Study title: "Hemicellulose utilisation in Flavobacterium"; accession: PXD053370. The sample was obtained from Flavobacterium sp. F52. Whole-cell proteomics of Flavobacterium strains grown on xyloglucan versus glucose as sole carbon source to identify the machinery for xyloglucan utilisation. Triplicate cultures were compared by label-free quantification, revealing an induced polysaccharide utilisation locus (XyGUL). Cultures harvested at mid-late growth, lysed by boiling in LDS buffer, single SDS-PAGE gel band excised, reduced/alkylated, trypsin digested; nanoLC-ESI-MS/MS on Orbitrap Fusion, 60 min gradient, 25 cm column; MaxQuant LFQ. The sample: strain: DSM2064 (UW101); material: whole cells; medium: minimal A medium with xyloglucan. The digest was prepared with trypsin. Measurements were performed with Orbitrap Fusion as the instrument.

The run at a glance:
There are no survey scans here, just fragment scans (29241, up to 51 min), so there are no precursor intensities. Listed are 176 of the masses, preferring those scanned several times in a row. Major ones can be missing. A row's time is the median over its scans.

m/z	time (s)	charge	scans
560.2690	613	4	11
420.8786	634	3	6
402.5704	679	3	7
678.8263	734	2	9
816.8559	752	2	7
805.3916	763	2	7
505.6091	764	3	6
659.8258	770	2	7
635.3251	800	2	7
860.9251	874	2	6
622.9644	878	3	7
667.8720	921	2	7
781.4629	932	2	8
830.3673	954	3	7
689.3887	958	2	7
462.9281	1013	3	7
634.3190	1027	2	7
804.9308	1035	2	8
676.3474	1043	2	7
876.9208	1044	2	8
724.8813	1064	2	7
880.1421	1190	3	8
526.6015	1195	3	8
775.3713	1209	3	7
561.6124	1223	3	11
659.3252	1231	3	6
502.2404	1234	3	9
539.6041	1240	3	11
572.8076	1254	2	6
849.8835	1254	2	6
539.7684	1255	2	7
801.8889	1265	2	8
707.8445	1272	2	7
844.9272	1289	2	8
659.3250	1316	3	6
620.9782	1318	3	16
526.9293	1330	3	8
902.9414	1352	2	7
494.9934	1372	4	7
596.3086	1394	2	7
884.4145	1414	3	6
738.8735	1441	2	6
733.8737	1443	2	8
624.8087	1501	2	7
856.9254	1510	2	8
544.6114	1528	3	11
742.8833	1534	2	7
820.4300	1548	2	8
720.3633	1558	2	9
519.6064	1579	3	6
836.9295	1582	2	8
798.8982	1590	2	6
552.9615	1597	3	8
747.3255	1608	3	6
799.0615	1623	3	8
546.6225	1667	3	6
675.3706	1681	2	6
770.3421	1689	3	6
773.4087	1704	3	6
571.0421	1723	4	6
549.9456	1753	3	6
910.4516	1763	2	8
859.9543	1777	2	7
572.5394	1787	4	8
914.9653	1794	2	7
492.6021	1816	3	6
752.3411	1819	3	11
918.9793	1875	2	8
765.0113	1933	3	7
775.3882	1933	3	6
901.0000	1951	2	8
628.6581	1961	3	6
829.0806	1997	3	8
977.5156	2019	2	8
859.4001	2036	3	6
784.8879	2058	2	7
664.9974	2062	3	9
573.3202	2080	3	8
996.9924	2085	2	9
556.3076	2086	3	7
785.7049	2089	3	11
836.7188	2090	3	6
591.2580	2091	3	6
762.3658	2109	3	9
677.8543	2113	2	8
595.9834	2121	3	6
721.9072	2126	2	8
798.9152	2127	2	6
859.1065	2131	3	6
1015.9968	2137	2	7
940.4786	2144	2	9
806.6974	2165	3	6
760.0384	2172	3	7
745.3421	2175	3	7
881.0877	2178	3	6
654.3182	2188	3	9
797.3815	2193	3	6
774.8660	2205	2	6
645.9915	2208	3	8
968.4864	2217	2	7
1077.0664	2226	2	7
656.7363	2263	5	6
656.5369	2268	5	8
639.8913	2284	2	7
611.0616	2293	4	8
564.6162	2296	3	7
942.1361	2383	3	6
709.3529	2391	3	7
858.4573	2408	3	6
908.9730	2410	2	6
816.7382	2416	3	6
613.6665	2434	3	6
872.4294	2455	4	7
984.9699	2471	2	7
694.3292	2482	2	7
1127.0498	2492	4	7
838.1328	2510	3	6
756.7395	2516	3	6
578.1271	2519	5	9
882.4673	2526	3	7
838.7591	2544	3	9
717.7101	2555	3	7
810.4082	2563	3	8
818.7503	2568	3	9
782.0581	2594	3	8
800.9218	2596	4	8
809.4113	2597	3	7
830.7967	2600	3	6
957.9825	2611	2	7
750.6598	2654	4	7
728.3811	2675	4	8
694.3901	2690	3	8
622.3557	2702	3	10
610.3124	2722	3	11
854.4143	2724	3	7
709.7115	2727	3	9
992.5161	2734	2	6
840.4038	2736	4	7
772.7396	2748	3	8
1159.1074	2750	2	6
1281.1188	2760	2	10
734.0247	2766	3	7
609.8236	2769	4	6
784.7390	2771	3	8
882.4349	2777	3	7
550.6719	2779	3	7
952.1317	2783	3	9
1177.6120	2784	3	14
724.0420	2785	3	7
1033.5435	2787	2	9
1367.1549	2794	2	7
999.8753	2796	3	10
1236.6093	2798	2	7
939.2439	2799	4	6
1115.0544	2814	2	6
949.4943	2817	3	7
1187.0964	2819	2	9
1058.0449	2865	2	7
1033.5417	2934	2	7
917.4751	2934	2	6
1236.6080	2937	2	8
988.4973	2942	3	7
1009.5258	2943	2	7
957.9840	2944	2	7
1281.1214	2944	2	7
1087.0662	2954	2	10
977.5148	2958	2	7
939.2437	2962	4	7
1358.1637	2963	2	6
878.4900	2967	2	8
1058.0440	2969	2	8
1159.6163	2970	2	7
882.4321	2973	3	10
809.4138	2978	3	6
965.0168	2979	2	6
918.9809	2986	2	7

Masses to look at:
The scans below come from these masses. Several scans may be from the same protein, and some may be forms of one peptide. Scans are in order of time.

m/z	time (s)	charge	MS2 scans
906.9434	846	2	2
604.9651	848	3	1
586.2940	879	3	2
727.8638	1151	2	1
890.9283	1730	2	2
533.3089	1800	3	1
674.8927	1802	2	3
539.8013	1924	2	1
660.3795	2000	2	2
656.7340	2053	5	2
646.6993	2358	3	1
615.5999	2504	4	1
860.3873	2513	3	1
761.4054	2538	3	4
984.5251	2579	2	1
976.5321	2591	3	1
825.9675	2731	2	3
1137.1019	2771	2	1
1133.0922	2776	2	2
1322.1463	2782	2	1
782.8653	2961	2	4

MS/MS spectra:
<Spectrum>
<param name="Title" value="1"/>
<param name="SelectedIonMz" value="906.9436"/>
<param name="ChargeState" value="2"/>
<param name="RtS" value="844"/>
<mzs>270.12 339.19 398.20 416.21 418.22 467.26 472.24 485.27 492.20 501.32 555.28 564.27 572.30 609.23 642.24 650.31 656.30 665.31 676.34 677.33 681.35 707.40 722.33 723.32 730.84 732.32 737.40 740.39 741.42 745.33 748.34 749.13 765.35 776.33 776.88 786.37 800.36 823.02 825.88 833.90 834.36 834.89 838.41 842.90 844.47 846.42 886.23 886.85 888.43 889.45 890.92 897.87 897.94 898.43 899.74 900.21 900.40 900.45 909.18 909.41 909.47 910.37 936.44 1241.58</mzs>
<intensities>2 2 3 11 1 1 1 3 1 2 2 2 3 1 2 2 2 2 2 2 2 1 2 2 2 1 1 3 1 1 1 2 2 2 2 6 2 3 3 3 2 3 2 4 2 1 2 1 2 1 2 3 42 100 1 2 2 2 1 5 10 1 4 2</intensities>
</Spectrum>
Matched peaks:
| m/z | ion |
|---|---|
| 416.21 | y4 |
| 650.31 | y6 |
| 936.44 | y9 |
| 1241.58 | y12 |
| 722.33 | y14²⁺ |
| 786.37 | y15²⁺ |
| 485.27 | b4 |
| 572.30 | b5 |
| 740.39 | b7 |
| 833.90 | b16²⁺ |
| 398.20 | y4-H2O |
| 656.30 | y13-NH3²⁺ |
| 467.26 | b4-H2O |
| 555.28 | b5-NH3 |
| 897.94 | p-H2O²⁺ |
| 898.43 | p-NH3²⁺ |
Ranking:
  QLKDSPAHATNSFPGDK [very high, 99%]

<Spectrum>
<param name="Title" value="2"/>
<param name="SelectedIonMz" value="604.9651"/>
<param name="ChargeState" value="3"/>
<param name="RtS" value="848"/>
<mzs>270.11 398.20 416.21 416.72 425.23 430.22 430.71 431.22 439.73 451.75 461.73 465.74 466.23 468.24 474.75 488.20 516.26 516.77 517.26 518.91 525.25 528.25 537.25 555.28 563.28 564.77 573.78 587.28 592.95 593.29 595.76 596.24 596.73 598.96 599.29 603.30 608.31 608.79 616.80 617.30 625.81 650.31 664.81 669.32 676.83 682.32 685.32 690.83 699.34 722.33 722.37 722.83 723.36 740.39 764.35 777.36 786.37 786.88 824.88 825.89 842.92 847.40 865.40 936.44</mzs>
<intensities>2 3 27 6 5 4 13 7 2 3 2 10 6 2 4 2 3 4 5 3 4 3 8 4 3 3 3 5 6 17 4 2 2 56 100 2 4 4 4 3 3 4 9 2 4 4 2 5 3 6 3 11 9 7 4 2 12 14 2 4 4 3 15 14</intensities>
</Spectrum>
Same neutral mass as scan 1, in a different charge state and at about the same time. Recurring here: scan 1's b7, y4, y6, y9, y14²⁺ and y15²⁺.
Matched peaks:
| m/z | ion |
|---|---|
| 416.21 | y4 |
| 563.28 | y5 |
| 650.31 | y6 |
| 764.35 | y7 |
| 865.40 | y8 |
| 936.44 | y9 |
| 537.25 | y10²⁺ |
| 664.81 | y13²⁺ |
| 722.33 | y14²⁺ |
| 786.37 | y15²⁺ |
| 842.92 | y16²⁺ |
| 740.39 | b7 |
| 474.75 | b9²⁺ |
| 625.81 | b12²⁺ |
| 699.34 | b13²⁺ |
| 398.20 | y4-H2O |
| 847.40 | y8-H2O |
| 528.25 | y10-H2O²⁺ |
| 468.24 | b4-NH3 |
| 555.28 | b5-NH3 |
| 723.36 | b7-NH3 |
| 430.22 | b8-H2O²⁺ |
| 430.71 | b8-NH3²⁺ |
| 465.74 | b9-H2O²⁺ |
| 466.23 | b9-NH3²⁺ |
| 516.26 | b10-H2O²⁺ |
| 573.78 | b11-NH3²⁺ |
| 616.80 | b12-H2O²⁺ |
| 617.30 | b12-NH3²⁺ |
| 690.83 | b13-NH3²⁺ |
| 824.88 | b16-H2O²⁺ |
| 598.96 | p-H2O³⁺ |
| 599.29 | p-NH3³⁺ |
| 270.11 | int. PGD |
| 722.83 | y14²⁺+i |
| 786.88 | y15²⁺+i |
Ranking:
  QLKDSPAHATNSFPGDK [very high, 99%]

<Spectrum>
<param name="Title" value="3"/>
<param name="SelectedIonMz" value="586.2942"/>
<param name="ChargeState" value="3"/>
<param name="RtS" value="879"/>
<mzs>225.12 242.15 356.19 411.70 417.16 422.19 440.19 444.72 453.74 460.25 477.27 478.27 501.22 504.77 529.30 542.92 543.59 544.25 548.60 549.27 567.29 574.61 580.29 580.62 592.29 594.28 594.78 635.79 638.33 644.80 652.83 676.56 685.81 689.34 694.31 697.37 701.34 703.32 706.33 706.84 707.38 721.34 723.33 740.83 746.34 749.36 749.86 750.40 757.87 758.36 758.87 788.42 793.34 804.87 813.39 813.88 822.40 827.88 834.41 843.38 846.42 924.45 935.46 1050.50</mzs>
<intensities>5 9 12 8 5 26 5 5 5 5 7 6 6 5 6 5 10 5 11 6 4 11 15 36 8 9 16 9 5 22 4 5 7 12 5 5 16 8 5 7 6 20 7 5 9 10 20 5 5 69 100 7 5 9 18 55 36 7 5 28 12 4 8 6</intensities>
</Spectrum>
Matched peaks:
| m/z | ion |
|---|---|
| 477.27 | y4 |
| 592.29 | y5 |
| 721.34 | y6 |
| 834.41 | y7 |
| 935.46 | y8 |
| 1050.50 | y9 |
| 594.28 | y10²⁺ |
| 644.80 | y11²⁺ |
| 701.34 | y12²⁺ |
| 758.36 | y13²⁺ |
| 548.60 | y14³⁺ |
| 242.15 | b2 |
| 356.19 | b3 |
| 707.38 | b6 |
| 822.40 | b7 |
| 411.70 | b7²⁺ |
| 703.32 | y6-H2O |
| 635.79 | y11-H2O²⁺ |
| 749.36 | y13-H2O²⁺ |
| 749.86 | y13-NH3²⁺ |
| 813.39 | y14-H2O²⁺ |
| 813.88 | y14-NH3²⁺ |
| 225.12 | b2-NH3 |
| 580.29 | p-H2O³⁺ |
| 580.62 | p-NH3³⁺ |
| 758.87 | y13²⁺+i |
Ranking:
  LQNLTHDTIEDDKSK [very high, 99%]

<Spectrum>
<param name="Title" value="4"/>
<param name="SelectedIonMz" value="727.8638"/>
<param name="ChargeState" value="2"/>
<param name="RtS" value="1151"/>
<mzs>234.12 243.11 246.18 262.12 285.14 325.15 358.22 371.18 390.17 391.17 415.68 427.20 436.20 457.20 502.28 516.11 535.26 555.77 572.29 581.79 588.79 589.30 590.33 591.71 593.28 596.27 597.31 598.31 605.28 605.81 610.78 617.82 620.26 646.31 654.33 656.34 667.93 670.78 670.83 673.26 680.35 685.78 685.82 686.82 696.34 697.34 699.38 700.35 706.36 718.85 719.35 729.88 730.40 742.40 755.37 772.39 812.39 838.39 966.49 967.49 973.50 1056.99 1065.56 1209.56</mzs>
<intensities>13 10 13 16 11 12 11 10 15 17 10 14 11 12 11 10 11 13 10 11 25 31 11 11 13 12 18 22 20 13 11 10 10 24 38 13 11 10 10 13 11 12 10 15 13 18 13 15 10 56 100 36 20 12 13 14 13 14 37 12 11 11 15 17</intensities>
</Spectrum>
Matched peaks:
| m/z | ion |
|---|---|
| 246.18 | y2 |
| 838.39 | y7 |
| 966.49 | y8 |
| 1065.56 | y9 |
| 597.31 | y10²⁺ |
| 654.33 | y11²⁺ |
| 262.12 | b2 |
| 390.17 | b3 |
| 1209.56 | b10 |
| 605.28 | b10²⁺ |
| 590.33 | y5-H2O |
| 588.79 | y10-NH3²⁺ |
| 415.68 | b7-NH3²⁺ |
| 596.27 | b10-H2O²⁺ |
| 234.12 | a2 |
| 718.85 | p-H2O²⁺ |
| 719.35 | p-NH3²⁺ |
| 243.11 | int. NQ |
| 589.30 | y10-NH3²⁺+i |
Ranking:
  FNQVKDDFNTVK [very high, 99%]

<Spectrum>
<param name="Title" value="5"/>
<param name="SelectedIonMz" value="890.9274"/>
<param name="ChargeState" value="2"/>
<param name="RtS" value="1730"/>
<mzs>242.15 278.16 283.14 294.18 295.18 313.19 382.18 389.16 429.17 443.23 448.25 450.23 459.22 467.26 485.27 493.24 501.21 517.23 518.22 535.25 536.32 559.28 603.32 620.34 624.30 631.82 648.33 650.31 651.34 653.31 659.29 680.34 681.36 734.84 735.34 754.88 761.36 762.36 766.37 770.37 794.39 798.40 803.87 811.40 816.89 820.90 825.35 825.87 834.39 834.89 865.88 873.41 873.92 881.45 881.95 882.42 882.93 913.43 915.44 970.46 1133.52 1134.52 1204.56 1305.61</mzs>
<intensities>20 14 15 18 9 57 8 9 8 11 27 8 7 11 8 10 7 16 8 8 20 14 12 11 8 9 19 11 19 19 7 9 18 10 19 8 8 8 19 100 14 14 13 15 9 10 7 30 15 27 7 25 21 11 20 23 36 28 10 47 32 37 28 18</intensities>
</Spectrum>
Matched peaks:
| m/z | ion |
|---|---|
| 294.18 | y2 |
| 536.32 | y4 |
| 651.34 | y5 |
| 766.37 | y6 |
| 913.43 | y7 |
| 970.46 | y8 |
| 1133.52 | y9 |
| 1204.56 | y10 |
| 1305.61 | y11 |
| 653.31 | y11²⁺ |
| 734.84 | y12²⁺ |
| 770.37 | y13²⁺ |
| 834.39 | y14²⁺ |
| 242.15 | b2 |
| 313.19 | b3 |
| 648.33 | b6 |
| 811.40 | b7 |
| 761.36 | y13-H2O²⁺ |
| 825.87 | y14-NH3²⁺ |
| 459.22 | b4-NH3 |
| 559.28 | b5-H2O |
| 794.39 | b7-NH3 |
| 735.34 | b13-H2O²⁺ |
| 620.34 | a6 |
| 882.42 | p-NH3²⁺ |
| 834.89 | y14²⁺+i |
| 1134.52 | y9+i |
Ranking:
  IQAYTAYGFDDNKFK [low, 50%]
  LQAYTAYGFDDNKFK [low, 50%]
From: Putative outer membrane protein (NU08_1077, A0A444W344, Flavobacterium anhuiense)

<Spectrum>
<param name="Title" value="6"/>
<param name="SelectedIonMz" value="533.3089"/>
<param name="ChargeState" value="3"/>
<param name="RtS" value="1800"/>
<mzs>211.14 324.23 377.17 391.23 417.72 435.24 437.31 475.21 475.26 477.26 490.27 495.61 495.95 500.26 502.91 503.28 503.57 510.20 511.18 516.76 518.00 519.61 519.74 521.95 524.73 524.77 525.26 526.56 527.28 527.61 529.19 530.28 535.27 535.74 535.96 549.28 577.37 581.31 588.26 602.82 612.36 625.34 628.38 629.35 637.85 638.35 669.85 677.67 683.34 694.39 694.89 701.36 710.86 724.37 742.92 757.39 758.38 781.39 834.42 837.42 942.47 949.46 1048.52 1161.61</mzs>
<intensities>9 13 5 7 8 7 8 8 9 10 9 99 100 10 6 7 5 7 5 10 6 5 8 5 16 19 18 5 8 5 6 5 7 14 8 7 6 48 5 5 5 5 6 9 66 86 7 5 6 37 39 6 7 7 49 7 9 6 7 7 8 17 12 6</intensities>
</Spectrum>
Matched peaks:
| m/z | ion |
|---|---|
| 477.26 | y5 |
| 834.42 | y8 |
| 417.72 | y8²⁺ |
| 949.46 | y9 |
| 1048.52 | y10 |
| 524.77 | y10²⁺ |
| 1161.61 | y11 |
| 581.31 | y11²⁺ |
| 637.85 | y12²⁺ |
| 694.39 | y13²⁺ |
| 742.92 | y14²⁺ |
| 495.61 | y14³⁺ |
| 211.14 | b2 |
| 324.23 | b3 |
| 437.31 | b4 |
| 629.35 | y12-NH3²⁺ |
| 495.95 | y14³⁺+i |
| 638.35 | y12²⁺+i |
| 694.89 | y13²⁺+i |
Ranking:
  IPILLVDNDKGSVSK [very high, 99%]

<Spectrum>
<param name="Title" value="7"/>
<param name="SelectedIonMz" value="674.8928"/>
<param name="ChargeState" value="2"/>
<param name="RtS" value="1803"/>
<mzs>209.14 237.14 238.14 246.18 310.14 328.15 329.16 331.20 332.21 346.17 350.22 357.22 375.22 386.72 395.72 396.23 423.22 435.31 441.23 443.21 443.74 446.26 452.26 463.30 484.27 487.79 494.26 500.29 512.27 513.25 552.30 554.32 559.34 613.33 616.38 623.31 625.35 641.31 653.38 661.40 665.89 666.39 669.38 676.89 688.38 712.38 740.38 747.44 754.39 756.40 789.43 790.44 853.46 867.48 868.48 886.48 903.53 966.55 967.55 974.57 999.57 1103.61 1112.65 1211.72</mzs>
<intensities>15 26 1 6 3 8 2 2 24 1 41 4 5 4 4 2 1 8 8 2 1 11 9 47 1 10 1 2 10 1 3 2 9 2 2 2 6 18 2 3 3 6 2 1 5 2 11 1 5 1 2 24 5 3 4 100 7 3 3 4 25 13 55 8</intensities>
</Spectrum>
Matched peaks:
| m/z | ion |
|---|---|
| 246.18 | y2 |
| 375.22 | y3 |
| 446.26 | y4 |
| 559.34 | y5 |
| 688.38 | y6 |
| 789.43 | y7 |
| 886.48 | y8 |
| 443.74 | y8²⁺ |
| 999.57 | y9 |
| 500.29 | y9²⁺ |
| 1112.65 | y10 |
| 1211.72 | y11 |
| 237.14 | b2 |
| 350.22 | b3 |
| 463.30 | b4 |
| 661.40 | b6 |
| 331.20 | b6²⁺ |
| 790.44 | b7 |
| 395.72 | b7²⁺ |
| 903.53 | b8 |
| 452.26 | b8²⁺ |
| 974.57 | b9 |
| 487.79 | b9²⁺ |
| 1103.61 | b10 |
| 552.30 | b10²⁺ |
| 357.22 | y3-H2O |
| 868.48 | y8-H2O |
| 332.21 | b3-H2O |
| 386.72 | b7-H2O²⁺ |
| 209.14 | a2 |
| 435.31 | a4 |
| 665.89 | p-H2O²⁺ |
| 666.39 | p-NH3²⁺ |
| 328.15 | int. PTE |
| 441.23 | int. IPTE |
| 443.21 | int. EIAE |
| 512.27 | int. PTEIA |
| 641.31 | int. PTEIAE |
Ranking:
  HVLIPTEIAEVK [very high, 99%]

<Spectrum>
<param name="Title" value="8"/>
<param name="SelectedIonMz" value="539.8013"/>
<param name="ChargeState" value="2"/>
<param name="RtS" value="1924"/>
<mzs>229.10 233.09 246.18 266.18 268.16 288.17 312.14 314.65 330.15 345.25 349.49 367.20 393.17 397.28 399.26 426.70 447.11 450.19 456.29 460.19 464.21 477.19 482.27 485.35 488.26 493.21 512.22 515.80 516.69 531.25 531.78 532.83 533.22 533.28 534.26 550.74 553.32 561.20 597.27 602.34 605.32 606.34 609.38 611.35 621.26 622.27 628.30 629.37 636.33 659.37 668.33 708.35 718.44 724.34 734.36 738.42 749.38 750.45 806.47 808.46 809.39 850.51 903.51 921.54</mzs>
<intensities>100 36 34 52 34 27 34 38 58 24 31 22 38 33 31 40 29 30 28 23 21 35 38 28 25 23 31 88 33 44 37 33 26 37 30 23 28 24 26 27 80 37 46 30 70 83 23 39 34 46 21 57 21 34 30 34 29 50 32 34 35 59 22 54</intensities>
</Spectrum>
Matched peaks:
| m/z | ion |
|---|---|
| 246.18 | y2 |
| 345.25 | y3 |
| 850.51 | y7 |
| 921.54 | y8 |
| 229.10 | b2 |
| 330.15 | b3 |
| 493.21 | b4 |
| 621.26 | b5 |
| 734.36 | b6 |
| 312.14 | b3-H2O |
| 393.17 | int. TYQ |
| 464.21 | int. ATYQ |
Ranking:
  [Delta:H(2)C(2)]-MATYQIVVK [moderate, 80%]
  something else [very low, 20%]
From: GH25 family protein (SAMN02927916_1636, A0ABY0LK23, Flavobacterium anhuiense), if the peptide is right

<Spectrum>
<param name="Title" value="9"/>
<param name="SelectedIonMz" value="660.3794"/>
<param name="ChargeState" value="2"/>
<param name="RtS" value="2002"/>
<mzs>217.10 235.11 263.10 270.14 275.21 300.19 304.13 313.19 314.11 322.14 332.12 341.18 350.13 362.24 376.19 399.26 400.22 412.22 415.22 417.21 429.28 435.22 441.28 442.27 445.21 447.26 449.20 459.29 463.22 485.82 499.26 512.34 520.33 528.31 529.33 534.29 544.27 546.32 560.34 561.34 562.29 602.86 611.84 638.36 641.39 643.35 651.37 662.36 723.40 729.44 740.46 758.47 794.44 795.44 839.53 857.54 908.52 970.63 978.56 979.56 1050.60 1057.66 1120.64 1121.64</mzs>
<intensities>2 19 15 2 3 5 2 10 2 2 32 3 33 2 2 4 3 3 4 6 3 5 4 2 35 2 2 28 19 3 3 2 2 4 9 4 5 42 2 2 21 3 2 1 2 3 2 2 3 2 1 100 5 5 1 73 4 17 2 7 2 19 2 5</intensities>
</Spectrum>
Matched peaks:
| m/z | ion |
|---|---|
| 275.21 | y2 |
| 362.24 | y3 |
| 459.29 | y4 |
| 546.32 | y5 |
| 758.47 | y7 |
| 857.54 | y8 |
| 429.28 | y8²⁺ |
| 970.63 | y9 |
| 485.82 | y9²⁺ |
| 1057.66 | y10 |
| 529.33 | y10²⁺ |
| 602.86 | y11²⁺ |
| 263.10 | b2 |
| 350.13 | b3 |
| 463.22 | b4 |
| 562.29 | b5 |
| 441.28 | y4-H2O |
| 442.27 | y4-NH3 |
| 528.31 | y5-H2O |
| 641.39 | y6-H2O |
| 740.46 | y7-H2O |
| 839.53 | y8-H2O |
| 520.33 | y10-H2O²⁺ |
| 332.12 | b3-H2O |
| 445.21 | b4-H2O |
| 544.27 | b5-H2O |
| 643.35 | b6-H2O |
| 235.11 | a2 |
| 322.14 | a3 |
| 435.22 | a4 |
| 534.29 | a5 |
| 300.19 | int. SLV |
| 313.19 | int. PSK |
| 399.26 | int. SLVV |
| 400.22 | int. SPSK |
| 447.26 | int. FSLV |
Ranking:
  DFSLVVISPSKK [very high, 99%]
From: GH25 family protein (SAMN02927916_1636, A0ABY0LK23, Flavobacterium anhuiense)

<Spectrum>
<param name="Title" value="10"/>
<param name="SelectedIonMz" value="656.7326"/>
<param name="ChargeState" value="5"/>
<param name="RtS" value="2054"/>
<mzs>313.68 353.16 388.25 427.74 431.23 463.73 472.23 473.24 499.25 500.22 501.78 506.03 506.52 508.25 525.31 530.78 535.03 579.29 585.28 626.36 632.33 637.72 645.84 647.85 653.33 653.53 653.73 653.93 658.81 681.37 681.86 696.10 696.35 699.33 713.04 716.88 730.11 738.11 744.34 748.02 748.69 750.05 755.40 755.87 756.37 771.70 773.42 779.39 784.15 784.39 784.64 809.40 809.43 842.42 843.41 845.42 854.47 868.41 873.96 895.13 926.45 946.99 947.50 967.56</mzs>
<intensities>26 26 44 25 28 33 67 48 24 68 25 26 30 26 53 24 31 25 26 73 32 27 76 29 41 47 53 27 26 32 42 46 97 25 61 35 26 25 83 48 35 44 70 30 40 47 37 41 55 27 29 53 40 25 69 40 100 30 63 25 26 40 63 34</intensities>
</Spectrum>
Matched peaks: nothing assigned
Ranking: unidentified

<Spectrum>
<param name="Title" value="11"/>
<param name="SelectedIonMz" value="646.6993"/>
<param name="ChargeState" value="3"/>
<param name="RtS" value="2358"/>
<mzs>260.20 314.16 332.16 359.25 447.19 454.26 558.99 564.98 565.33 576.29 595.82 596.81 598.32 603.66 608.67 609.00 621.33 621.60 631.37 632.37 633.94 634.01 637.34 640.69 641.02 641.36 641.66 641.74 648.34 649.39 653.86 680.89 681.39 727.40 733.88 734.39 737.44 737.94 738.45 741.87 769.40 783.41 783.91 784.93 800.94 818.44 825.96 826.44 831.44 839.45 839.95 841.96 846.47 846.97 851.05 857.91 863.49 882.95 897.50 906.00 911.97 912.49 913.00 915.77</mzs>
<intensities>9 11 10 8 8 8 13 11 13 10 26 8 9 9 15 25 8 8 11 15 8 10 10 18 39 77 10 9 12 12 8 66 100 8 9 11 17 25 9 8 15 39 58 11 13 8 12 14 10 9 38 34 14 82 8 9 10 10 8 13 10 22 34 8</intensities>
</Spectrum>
Matched peaks: nothing assigned
Ranking: no reliable match

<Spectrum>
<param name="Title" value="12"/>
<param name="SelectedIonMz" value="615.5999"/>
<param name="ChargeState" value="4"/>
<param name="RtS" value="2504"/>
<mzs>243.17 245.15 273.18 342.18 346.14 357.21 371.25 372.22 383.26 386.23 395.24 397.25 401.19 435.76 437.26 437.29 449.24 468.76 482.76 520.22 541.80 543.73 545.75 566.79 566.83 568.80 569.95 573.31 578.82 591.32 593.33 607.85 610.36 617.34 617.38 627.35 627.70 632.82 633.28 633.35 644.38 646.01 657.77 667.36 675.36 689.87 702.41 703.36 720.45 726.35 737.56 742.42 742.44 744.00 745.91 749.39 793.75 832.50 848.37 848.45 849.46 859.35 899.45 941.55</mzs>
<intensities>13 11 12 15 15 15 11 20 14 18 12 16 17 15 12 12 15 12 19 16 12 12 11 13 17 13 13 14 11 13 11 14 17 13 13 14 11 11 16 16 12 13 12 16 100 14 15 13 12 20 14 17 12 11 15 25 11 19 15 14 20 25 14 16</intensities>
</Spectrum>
Matched peaks: nothing assigned
Ranking: unknown

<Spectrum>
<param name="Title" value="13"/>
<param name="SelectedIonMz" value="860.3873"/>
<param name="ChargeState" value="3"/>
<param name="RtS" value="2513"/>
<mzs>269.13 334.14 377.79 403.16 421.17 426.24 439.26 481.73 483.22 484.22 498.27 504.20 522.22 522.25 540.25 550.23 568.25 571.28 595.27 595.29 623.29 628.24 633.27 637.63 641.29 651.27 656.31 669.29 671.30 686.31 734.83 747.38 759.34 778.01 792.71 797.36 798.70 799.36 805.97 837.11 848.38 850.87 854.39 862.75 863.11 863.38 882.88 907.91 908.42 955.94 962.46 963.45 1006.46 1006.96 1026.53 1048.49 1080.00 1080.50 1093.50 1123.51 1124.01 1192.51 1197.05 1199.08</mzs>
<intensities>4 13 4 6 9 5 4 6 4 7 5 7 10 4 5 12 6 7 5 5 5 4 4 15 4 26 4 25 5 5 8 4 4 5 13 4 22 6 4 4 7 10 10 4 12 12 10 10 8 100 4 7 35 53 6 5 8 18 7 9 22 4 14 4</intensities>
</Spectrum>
Matched peaks:
| m/z | ion |
|---|---|
| 571.28 | y5 |
| 863.38 | y7 |
| 962.46 | y8 |
| 481.73 | y8²⁺ |
| 1093.50 | y9 |
| 850.87 | y14²⁺ |
| 955.94 | y16²⁺ |
| 1006.46 | y17²⁺ |
| 1080.00 | y18²⁺ |
| 1123.51 | y19²⁺ |
| 1197.05 | y20²⁺ |
| 334.14 | b3 |
| 421.17 | b4 |
| 669.29 | b6 |
| 483.22 | y4-NH3 |
| 403.16 | b4-H2O |
| 550.23 | b5-H2O |
| 651.27 | b6-H2O |
| 641.29 | a6 |
| 854.39 | p-H2O³⁺ |
| 498.27 | int. TPIW |
| 1006.96 | y17²⁺+i |
| 1080.50 | y18²⁺+i |
| 1124.01 | y19²⁺+i |
Ranking:
  GEFSFTPIWSGNYMVEYAHTDK [high, 90%]
From: GH25 family protein (SAMN02927916_1636, A0ABY0LK23, Flavobacterium anhuiense)

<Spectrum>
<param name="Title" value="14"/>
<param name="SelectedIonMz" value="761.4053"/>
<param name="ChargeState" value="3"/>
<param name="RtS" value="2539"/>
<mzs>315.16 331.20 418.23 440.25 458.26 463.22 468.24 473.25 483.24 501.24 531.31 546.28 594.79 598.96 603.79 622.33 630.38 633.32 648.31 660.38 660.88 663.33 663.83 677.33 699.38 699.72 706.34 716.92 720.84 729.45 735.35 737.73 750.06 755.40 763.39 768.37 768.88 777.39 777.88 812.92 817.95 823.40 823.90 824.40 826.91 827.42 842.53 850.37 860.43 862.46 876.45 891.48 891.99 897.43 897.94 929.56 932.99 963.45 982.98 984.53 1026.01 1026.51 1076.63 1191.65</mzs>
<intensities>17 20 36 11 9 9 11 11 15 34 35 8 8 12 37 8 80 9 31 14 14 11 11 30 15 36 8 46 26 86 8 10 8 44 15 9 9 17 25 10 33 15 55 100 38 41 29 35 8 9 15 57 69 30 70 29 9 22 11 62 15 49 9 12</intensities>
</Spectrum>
Matched peaks:
| m/z | ion |
|---|---|
| 331.20 | y3 |
| 418.23 | y4 |
| 531.31 | y5 |
| 630.38 | y6 |
| 729.45 | y7 |
| 842.53 | y8 |
| 929.56 | y9 |
| 1076.63 | y10 |
| 1191.65 | y11 |
| 660.38 | y12²⁺ |
| 716.92 | y13²⁺ |
| 817.95 | y15²⁺ |
| 891.48 | y16²⁺ |
| 984.53 | y17²⁺ |
| 699.38 | y18³⁺ |
| 737.73 | y19³⁺ |
| 315.16 | b3 |
| 501.24 | b4 |
| 648.31 | b5 |
| 735.35 | b6 |
| 850.37 | b7 |
| 963.45 | b8 |
| 546.28 | b9²⁺ |
| 603.79 | b10²⁺ |
| 677.33 | b11²⁺ |
| 720.84 | b12²⁺ |
| 777.39 | b13²⁺ |
| 826.91 | b14²⁺ |
| 876.45 | b15²⁺ |
| 932.99 | b16²⁺ |
| 483.24 | b4-H2O |
| 594.79 | b10-H2O²⁺ |
| 768.37 | b13-H2O²⁺ |
| 768.88 | b13-NH3²⁺ |
| 473.25 | a4 |
| 755.40 | p-H2O³⁺ |
| 463.22 | int. FSDL |
| 660.88 | y12²⁺+i |
| 699.72 | y18³⁺+i |
| 777.88 | b13²⁺+i |
| 827.42 | b14²⁺+i |
| 891.99 | y16²⁺+i |
Ranking:
  ADKWFSDLKDFSLVVISPSK [very high, 99%]
From: GH25 family protein (SAMN02927916_1636, A0ABY0LK23, Flavobacterium anhuiense)

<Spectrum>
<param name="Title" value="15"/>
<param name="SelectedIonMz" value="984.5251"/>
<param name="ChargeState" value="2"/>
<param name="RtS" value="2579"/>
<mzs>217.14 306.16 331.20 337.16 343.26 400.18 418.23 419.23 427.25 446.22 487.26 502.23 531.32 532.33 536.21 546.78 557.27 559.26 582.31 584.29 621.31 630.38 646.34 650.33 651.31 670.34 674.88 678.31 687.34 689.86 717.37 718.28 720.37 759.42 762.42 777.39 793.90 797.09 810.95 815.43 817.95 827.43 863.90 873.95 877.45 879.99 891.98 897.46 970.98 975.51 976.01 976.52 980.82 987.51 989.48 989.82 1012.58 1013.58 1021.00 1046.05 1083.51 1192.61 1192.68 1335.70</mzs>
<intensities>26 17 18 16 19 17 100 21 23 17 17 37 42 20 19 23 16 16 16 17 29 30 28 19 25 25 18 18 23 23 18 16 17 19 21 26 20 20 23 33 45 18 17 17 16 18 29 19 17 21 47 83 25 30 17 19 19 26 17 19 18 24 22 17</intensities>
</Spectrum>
Compared with scan 14, the neutral mass is about 314.16 Da lighter. The peaks in common include that scan's y3, y4, y5, y6 and y15²⁺. Shifted by that mass: scan 14's b7 to 536.21 (b4 here).
Matched peaks:
| m/z | ion |
|---|---|
| 331.20 | y3 |
| 418.23 | y4 |
| 531.32 | y5 |
| 630.38 | y6 |
| 817.95 | y15²⁺ |
| 536.21 | b4 |
| 777.39 | b6 |
| 306.16 | a2 |
| 975.51 | p-H2O²⁺ |
| 976.01 | p-NH3²⁺ |
Ranking:
  WFSDLKDFSLVVISPSK [high, 90%]
From: GH25 family protein (SAMN02927916_1636, A0ABY0LK23, Flavobacterium anhuiense)

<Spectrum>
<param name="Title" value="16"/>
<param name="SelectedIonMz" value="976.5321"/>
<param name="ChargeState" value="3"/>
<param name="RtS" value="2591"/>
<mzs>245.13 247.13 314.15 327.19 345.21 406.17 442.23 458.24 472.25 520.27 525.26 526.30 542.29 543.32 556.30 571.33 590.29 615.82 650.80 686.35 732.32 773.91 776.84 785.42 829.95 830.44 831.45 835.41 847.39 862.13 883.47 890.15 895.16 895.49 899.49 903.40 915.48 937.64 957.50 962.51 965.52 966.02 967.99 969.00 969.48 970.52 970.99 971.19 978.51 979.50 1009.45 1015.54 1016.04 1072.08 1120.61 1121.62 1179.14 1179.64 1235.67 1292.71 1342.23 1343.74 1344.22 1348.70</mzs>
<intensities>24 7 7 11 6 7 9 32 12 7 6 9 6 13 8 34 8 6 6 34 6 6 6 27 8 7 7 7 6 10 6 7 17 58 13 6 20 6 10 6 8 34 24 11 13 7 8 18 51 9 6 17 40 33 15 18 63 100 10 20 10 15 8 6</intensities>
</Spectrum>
Matched peaks:
| m/z | ion |
|---|---|
| 830.44 | y14²⁺ |
| 915.48 | y16²⁺ |
| 966.02 | y17²⁺ |
| 1015.54 | y18²⁺ |
| 1072.08 | y19²⁺ |
| 1121.62 | y20²⁺ |
| 1179.14 | y21²⁺ |
| 1235.67 | y22²⁺ |
| 1292.71 | y23²⁺ |
| 862.13 | y23³⁺ |
| 1342.23 | y24²⁺ |
| 895.16 | y24³⁺ |
| 245.13 | b2 |
| 458.24 | b4 |
| 571.33 | b5 |
| 686.35 | b6 |
| 785.42 | b7 |
| 957.50 | y8-NH3 |
| 970.52 | p-H2O³⁺ |
| 472.25 | int. KNTQ |
| 1016.04 | y18²⁺+i |
| 1179.64 | y21²⁺+i |
Ranking:
  MLVNIDVLVTGLNNTLDKNTQENLKK [high, 90%]

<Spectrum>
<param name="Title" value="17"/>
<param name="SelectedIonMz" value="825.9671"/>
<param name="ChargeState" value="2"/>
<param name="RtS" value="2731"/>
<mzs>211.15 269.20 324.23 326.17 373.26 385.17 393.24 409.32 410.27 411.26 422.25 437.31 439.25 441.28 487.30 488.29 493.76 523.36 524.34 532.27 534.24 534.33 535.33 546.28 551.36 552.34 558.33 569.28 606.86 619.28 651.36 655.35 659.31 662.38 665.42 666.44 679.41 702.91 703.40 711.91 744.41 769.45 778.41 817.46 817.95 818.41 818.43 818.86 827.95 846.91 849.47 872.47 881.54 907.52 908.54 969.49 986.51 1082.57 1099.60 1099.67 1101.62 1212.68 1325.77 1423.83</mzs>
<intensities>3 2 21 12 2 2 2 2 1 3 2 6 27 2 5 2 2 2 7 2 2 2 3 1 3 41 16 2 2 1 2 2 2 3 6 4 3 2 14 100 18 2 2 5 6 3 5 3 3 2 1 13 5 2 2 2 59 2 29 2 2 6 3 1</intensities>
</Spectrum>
Matched peaks:
| m/z | ion |
|---|---|
| 373.26 | y3 |
| 487.30 | y4 |
| 558.33 | y5 |
| 744.41 | y6 |
| 872.47 | y7 |
| 986.51 | y8 |
| 493.76 | y8²⁺ |
| 1099.60 | y9 |
| 1212.68 | y10 |
| 1325.77 | y11 |
| 711.91 | y12²⁺ |
| 326.17 | b3 |
| 439.25 | b4 |
| 552.34 | b5 |
| 665.42 | b6 |
| 907.52 | b8 |
| 969.49 | y8-NH3 |
| 1082.57 | y9-NH3 |
| 703.40 | y12-NH3²⁺ |
| 534.33 | b5-H2O |
| 411.26 | a4 |
| 524.34 | a5 |
| 817.46 | p-NH3²⁺ |
| 324.23 | int. LPL |
| 437.31 | int. LPLL |
| 551.36 | int. PLLIN |
| 679.41 | int. PLLINQ |
| 817.95 | p-NH3²⁺+i |
Ranking:
  DLPLLINQWANVVR [very high, 99%]
From: Proline--tRNA ligase (proS, A0A444W486, Flavobacterium anhuiense)

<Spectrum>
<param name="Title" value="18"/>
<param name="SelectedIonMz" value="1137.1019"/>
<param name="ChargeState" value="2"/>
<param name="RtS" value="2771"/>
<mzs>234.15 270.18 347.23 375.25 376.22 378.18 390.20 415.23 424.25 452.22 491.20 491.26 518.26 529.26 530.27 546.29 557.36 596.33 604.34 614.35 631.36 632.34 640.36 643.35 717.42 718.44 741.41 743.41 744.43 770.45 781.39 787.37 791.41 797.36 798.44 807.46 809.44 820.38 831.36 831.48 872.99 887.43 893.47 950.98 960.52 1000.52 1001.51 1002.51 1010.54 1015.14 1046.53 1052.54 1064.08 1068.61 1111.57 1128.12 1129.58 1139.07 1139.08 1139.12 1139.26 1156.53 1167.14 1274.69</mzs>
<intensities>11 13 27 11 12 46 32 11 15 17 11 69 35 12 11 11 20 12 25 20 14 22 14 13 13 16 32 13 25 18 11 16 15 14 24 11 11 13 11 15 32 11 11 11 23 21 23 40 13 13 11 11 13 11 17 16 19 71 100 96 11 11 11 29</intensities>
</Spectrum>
Matched peaks:
| m/z | ion |
|---|---|
| 376.22 | y4 |
| 872.99 | y18²⁺ |
| 529.26 | b6 |
| 741.41 | b8 |
| 798.44 | b9 |
| 1000.52 | b11 |
| 1001.51 | b11+i |
Ranking:
  GLGETALVGMAPAIANAVFNATGK [low, 60%]
  something else [low, 40%]
From: Aldehyde oxidase and xanthine dehydrogenase (NU08_3386, A0A444VV79, Flavobacterium anhuiense), if the peptide is right

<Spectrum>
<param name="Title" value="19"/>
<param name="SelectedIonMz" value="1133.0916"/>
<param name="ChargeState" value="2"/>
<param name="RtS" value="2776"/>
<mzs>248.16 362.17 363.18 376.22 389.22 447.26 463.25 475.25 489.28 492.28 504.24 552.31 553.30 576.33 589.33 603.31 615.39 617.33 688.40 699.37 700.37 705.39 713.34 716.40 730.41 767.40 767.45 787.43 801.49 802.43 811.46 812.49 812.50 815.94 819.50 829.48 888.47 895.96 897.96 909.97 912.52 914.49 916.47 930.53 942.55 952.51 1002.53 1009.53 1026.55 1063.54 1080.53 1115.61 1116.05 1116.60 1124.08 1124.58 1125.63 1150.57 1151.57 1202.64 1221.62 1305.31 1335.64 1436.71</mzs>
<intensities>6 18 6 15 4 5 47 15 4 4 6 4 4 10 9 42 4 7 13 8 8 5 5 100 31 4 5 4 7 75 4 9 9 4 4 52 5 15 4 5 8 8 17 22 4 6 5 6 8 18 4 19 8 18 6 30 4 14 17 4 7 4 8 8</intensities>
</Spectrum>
Matched peaks:
| m/z | ion |
|---|---|
| 248.16 | y2 |
| 376.22 | y4 |
| 463.25 | y5 |
| 576.33 | y6 |
| 705.39 | y7 |
| 802.43 | y8 |
| 916.47 | y9 |
| 1063.54 | y10 |
| 1150.57 | y11 |
| 1221.62 | y12 |
| 1335.64 | y13 |
| 1436.71 | y14 |
| 895.96 | y17²⁺ |
| 952.51 | y18²⁺ |
| 362.17 | b3 |
| 475.25 | b4 |
| 603.31 | b5 |
| 716.40 | b6 |
| 829.48 | b7 |
| 930.53 | b8 |
| 1115.61 | b10 |
| 1202.64 | b11 |
| 699.37 | b6-NH3 |
| 811.46 | b7-H2O |
| 912.52 | b8-H2O |
| 1026.55 | b9-H2O |
| 447.26 | a4 |
| 688.40 | a6 |
| 801.49 | a7 |
| 1124.08 | p-H2O²⁺ |
| 1124.58 | p-NH3²⁺ |
| 389.22 | int. FLQ |
| 1151.57 | y11+i |
Ranking:
  VDFLQLLTNASFNPELSGATK [very high, 99%]

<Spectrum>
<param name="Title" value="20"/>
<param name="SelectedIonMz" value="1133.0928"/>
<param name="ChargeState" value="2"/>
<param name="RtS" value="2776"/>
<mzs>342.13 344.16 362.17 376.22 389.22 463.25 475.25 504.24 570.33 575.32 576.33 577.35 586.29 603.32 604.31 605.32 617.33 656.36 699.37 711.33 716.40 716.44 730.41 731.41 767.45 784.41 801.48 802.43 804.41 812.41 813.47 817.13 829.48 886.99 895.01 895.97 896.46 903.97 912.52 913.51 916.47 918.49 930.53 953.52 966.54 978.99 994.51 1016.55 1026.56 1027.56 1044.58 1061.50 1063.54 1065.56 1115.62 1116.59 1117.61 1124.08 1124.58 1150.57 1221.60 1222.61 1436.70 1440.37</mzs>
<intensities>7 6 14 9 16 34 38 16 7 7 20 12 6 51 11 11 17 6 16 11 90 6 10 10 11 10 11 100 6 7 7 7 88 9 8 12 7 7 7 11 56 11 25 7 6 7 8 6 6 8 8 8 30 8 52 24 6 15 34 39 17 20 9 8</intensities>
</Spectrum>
Same precursor as scan 19 and at about the same time. The peaks in common include scan 19's y6, y8, y9, y10, y11, y12, y14 and y17²⁺.
Matched peaks:
| m/z | ion |
|---|---|
| 376.22 | y4 |
| 463.25 | y5 |
| 576.33 | y6 |
| 802.43 | y8 |
| 916.47 | y9 |
| 1063.54 | y10 |
| 1150.57 | y11 |
| 1221.60 | y12 |
| 1436.70 | y14 |
| 895.97 | y17²⁺ |
| 362.17 | b3 |
| 475.25 | b4 |
| 603.32 | b5 |
| 716.40 | b6 |
| 829.48 | b7 |
| 930.53 | b8 |
| 1044.58 | b9 |
| 1115.62 | b10 |
| 784.41 | y8-H2O |
| 344.16 | b3-H2O |
| 586.29 | b5-NH3 |
| 699.37 | b6-NH3 |
| 912.52 | b8-H2O |
| 913.51 | b8-NH3 |
| 1026.56 | b9-H2O |
| 1027.56 | b9-NH3 |
| 575.32 | a5 |
| 801.48 | a7 |
| 1124.08 | p-H2O²⁺ |
| 1124.58 | p-NH3²⁺ |
| 389.22 | int. FLQ |
| 1222.61 | y12+i |
Ranking:
  VDFLQLLTNASFNPELSGATK [very high, 99%]

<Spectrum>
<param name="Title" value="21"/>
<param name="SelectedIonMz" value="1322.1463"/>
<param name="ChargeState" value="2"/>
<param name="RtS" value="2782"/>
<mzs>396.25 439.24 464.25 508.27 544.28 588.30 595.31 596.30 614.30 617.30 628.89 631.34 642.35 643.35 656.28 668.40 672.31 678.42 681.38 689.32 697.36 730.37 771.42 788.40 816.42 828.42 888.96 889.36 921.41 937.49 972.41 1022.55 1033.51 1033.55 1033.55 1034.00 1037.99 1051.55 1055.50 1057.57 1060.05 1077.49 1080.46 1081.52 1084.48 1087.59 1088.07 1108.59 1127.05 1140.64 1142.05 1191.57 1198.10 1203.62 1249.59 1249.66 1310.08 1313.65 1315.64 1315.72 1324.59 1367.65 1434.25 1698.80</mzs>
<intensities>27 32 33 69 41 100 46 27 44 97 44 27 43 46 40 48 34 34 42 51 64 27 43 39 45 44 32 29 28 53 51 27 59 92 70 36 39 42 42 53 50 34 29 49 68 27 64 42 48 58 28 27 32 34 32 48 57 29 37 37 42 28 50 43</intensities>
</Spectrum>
Matched peaks:
| m/z | ion |
|---|---|
| 508.27 | y4 |
| 595.31 | y5 |
| 937.49 | y8 |
| 1033.51 | y18²⁺ |
| 1142.05 | b20²⁺ |
| 1191.57 | b21²⁺ |
| 816.42 | y15-H2O²⁺ |
| 1313.65 | p-NH3²⁺ |
Ranking:
  YSIVDWDDVKDAVAEQITSFVDK [high, 90%]

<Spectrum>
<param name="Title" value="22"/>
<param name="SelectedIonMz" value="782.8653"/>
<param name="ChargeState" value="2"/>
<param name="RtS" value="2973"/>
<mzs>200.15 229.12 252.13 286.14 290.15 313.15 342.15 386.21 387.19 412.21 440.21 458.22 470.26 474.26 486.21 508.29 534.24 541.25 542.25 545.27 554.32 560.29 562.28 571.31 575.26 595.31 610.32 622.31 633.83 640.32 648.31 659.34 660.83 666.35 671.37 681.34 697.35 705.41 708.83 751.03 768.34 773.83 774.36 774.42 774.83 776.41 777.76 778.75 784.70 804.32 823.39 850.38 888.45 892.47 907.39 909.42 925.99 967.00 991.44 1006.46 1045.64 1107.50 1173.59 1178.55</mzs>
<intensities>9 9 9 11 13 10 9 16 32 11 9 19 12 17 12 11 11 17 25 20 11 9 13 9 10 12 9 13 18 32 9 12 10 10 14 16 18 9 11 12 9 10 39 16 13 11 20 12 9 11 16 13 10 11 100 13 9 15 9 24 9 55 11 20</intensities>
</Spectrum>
Matched peaks:
| m/z | ion |
|---|---|
| 850.38 | y6 |
| 907.39 | y7 |
| 1006.46 | y8 |
| 1107.50 | y9 |
| 1178.55 | y10 |
| 286.14 | b3 |
| 387.19 | b4 |
| 458.22 | b5 |
| 440.21 | b5-H2O |
| 541.25 | b6-H2O |
| 640.32 | b7-H2O |
| 697.35 | b8-H2O |
| 774.36 | p-NH3²⁺ |
Ranking:
  GEVTATVGSYDFYR [high, 90%]

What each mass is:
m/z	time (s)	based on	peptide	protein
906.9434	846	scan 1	QLKDSPAHATNSFPGDK	-
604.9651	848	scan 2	QLKDSPAHATNSFPGDK	-
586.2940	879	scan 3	LQNLTHDTIEDDKSK	-
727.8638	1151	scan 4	FNQVKDDFNTVK	-
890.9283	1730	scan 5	IQAYTAYGFDDNKFK (I or L uncertain)	Putative outer membrane protein (A0A444W344)
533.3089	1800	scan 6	IPILLVDNDKGSVSK	-
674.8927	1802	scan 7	HVLIPTEIAEVK	-
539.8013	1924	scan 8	[Delta:H(2)C(2)]-MATYQIVVK (uncertain)	GH25 family protein (A0ABY0LK23), if the peptide is right
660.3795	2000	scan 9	DFSLVVISPSKK	GH25 family protein (A0ABY0LK23)
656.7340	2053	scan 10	no label	-
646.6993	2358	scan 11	no label	-
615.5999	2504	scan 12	no label	-
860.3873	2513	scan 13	GEFSFTPIWSGNYMVEYAHTDK	GH25 family protein (A0ABY0LK23)
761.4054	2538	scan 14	ADKWFSDLKDFSLVVISPSK	GH25 family protein (A0ABY0LK23)
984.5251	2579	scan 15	WFSDLKDFSLVVISPSK	GH25 family protein (A0ABY0LK23)
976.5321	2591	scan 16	MLVNIDVLVTGLNNTLDKNTQENLKK	-
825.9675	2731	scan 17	DLPLLINQWANVVR	proS
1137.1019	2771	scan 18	GLGETALVGMAPAIANAVFNATGK (uncertain)	Aldehyde oxidase and xanthine dehydrogenase (A0A444VV79), if the peptide is right
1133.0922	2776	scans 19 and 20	VDFLQLLTNASFNPELSGATK	-
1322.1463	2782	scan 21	YSIVDWDDVKDAVAEQITSFVDK	-
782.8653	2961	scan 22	GEVTATVGSYDFYR	-

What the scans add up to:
- Scans 9, 13, 14 and 15: 4 peptides of GH25 family protein (SAMN02927916_1636, A0ABY0LK23, Flavobacterium anhuiense). These scans cover residues 58-78 and 196-217 of its 241 residues. Scan 8 may belong here too.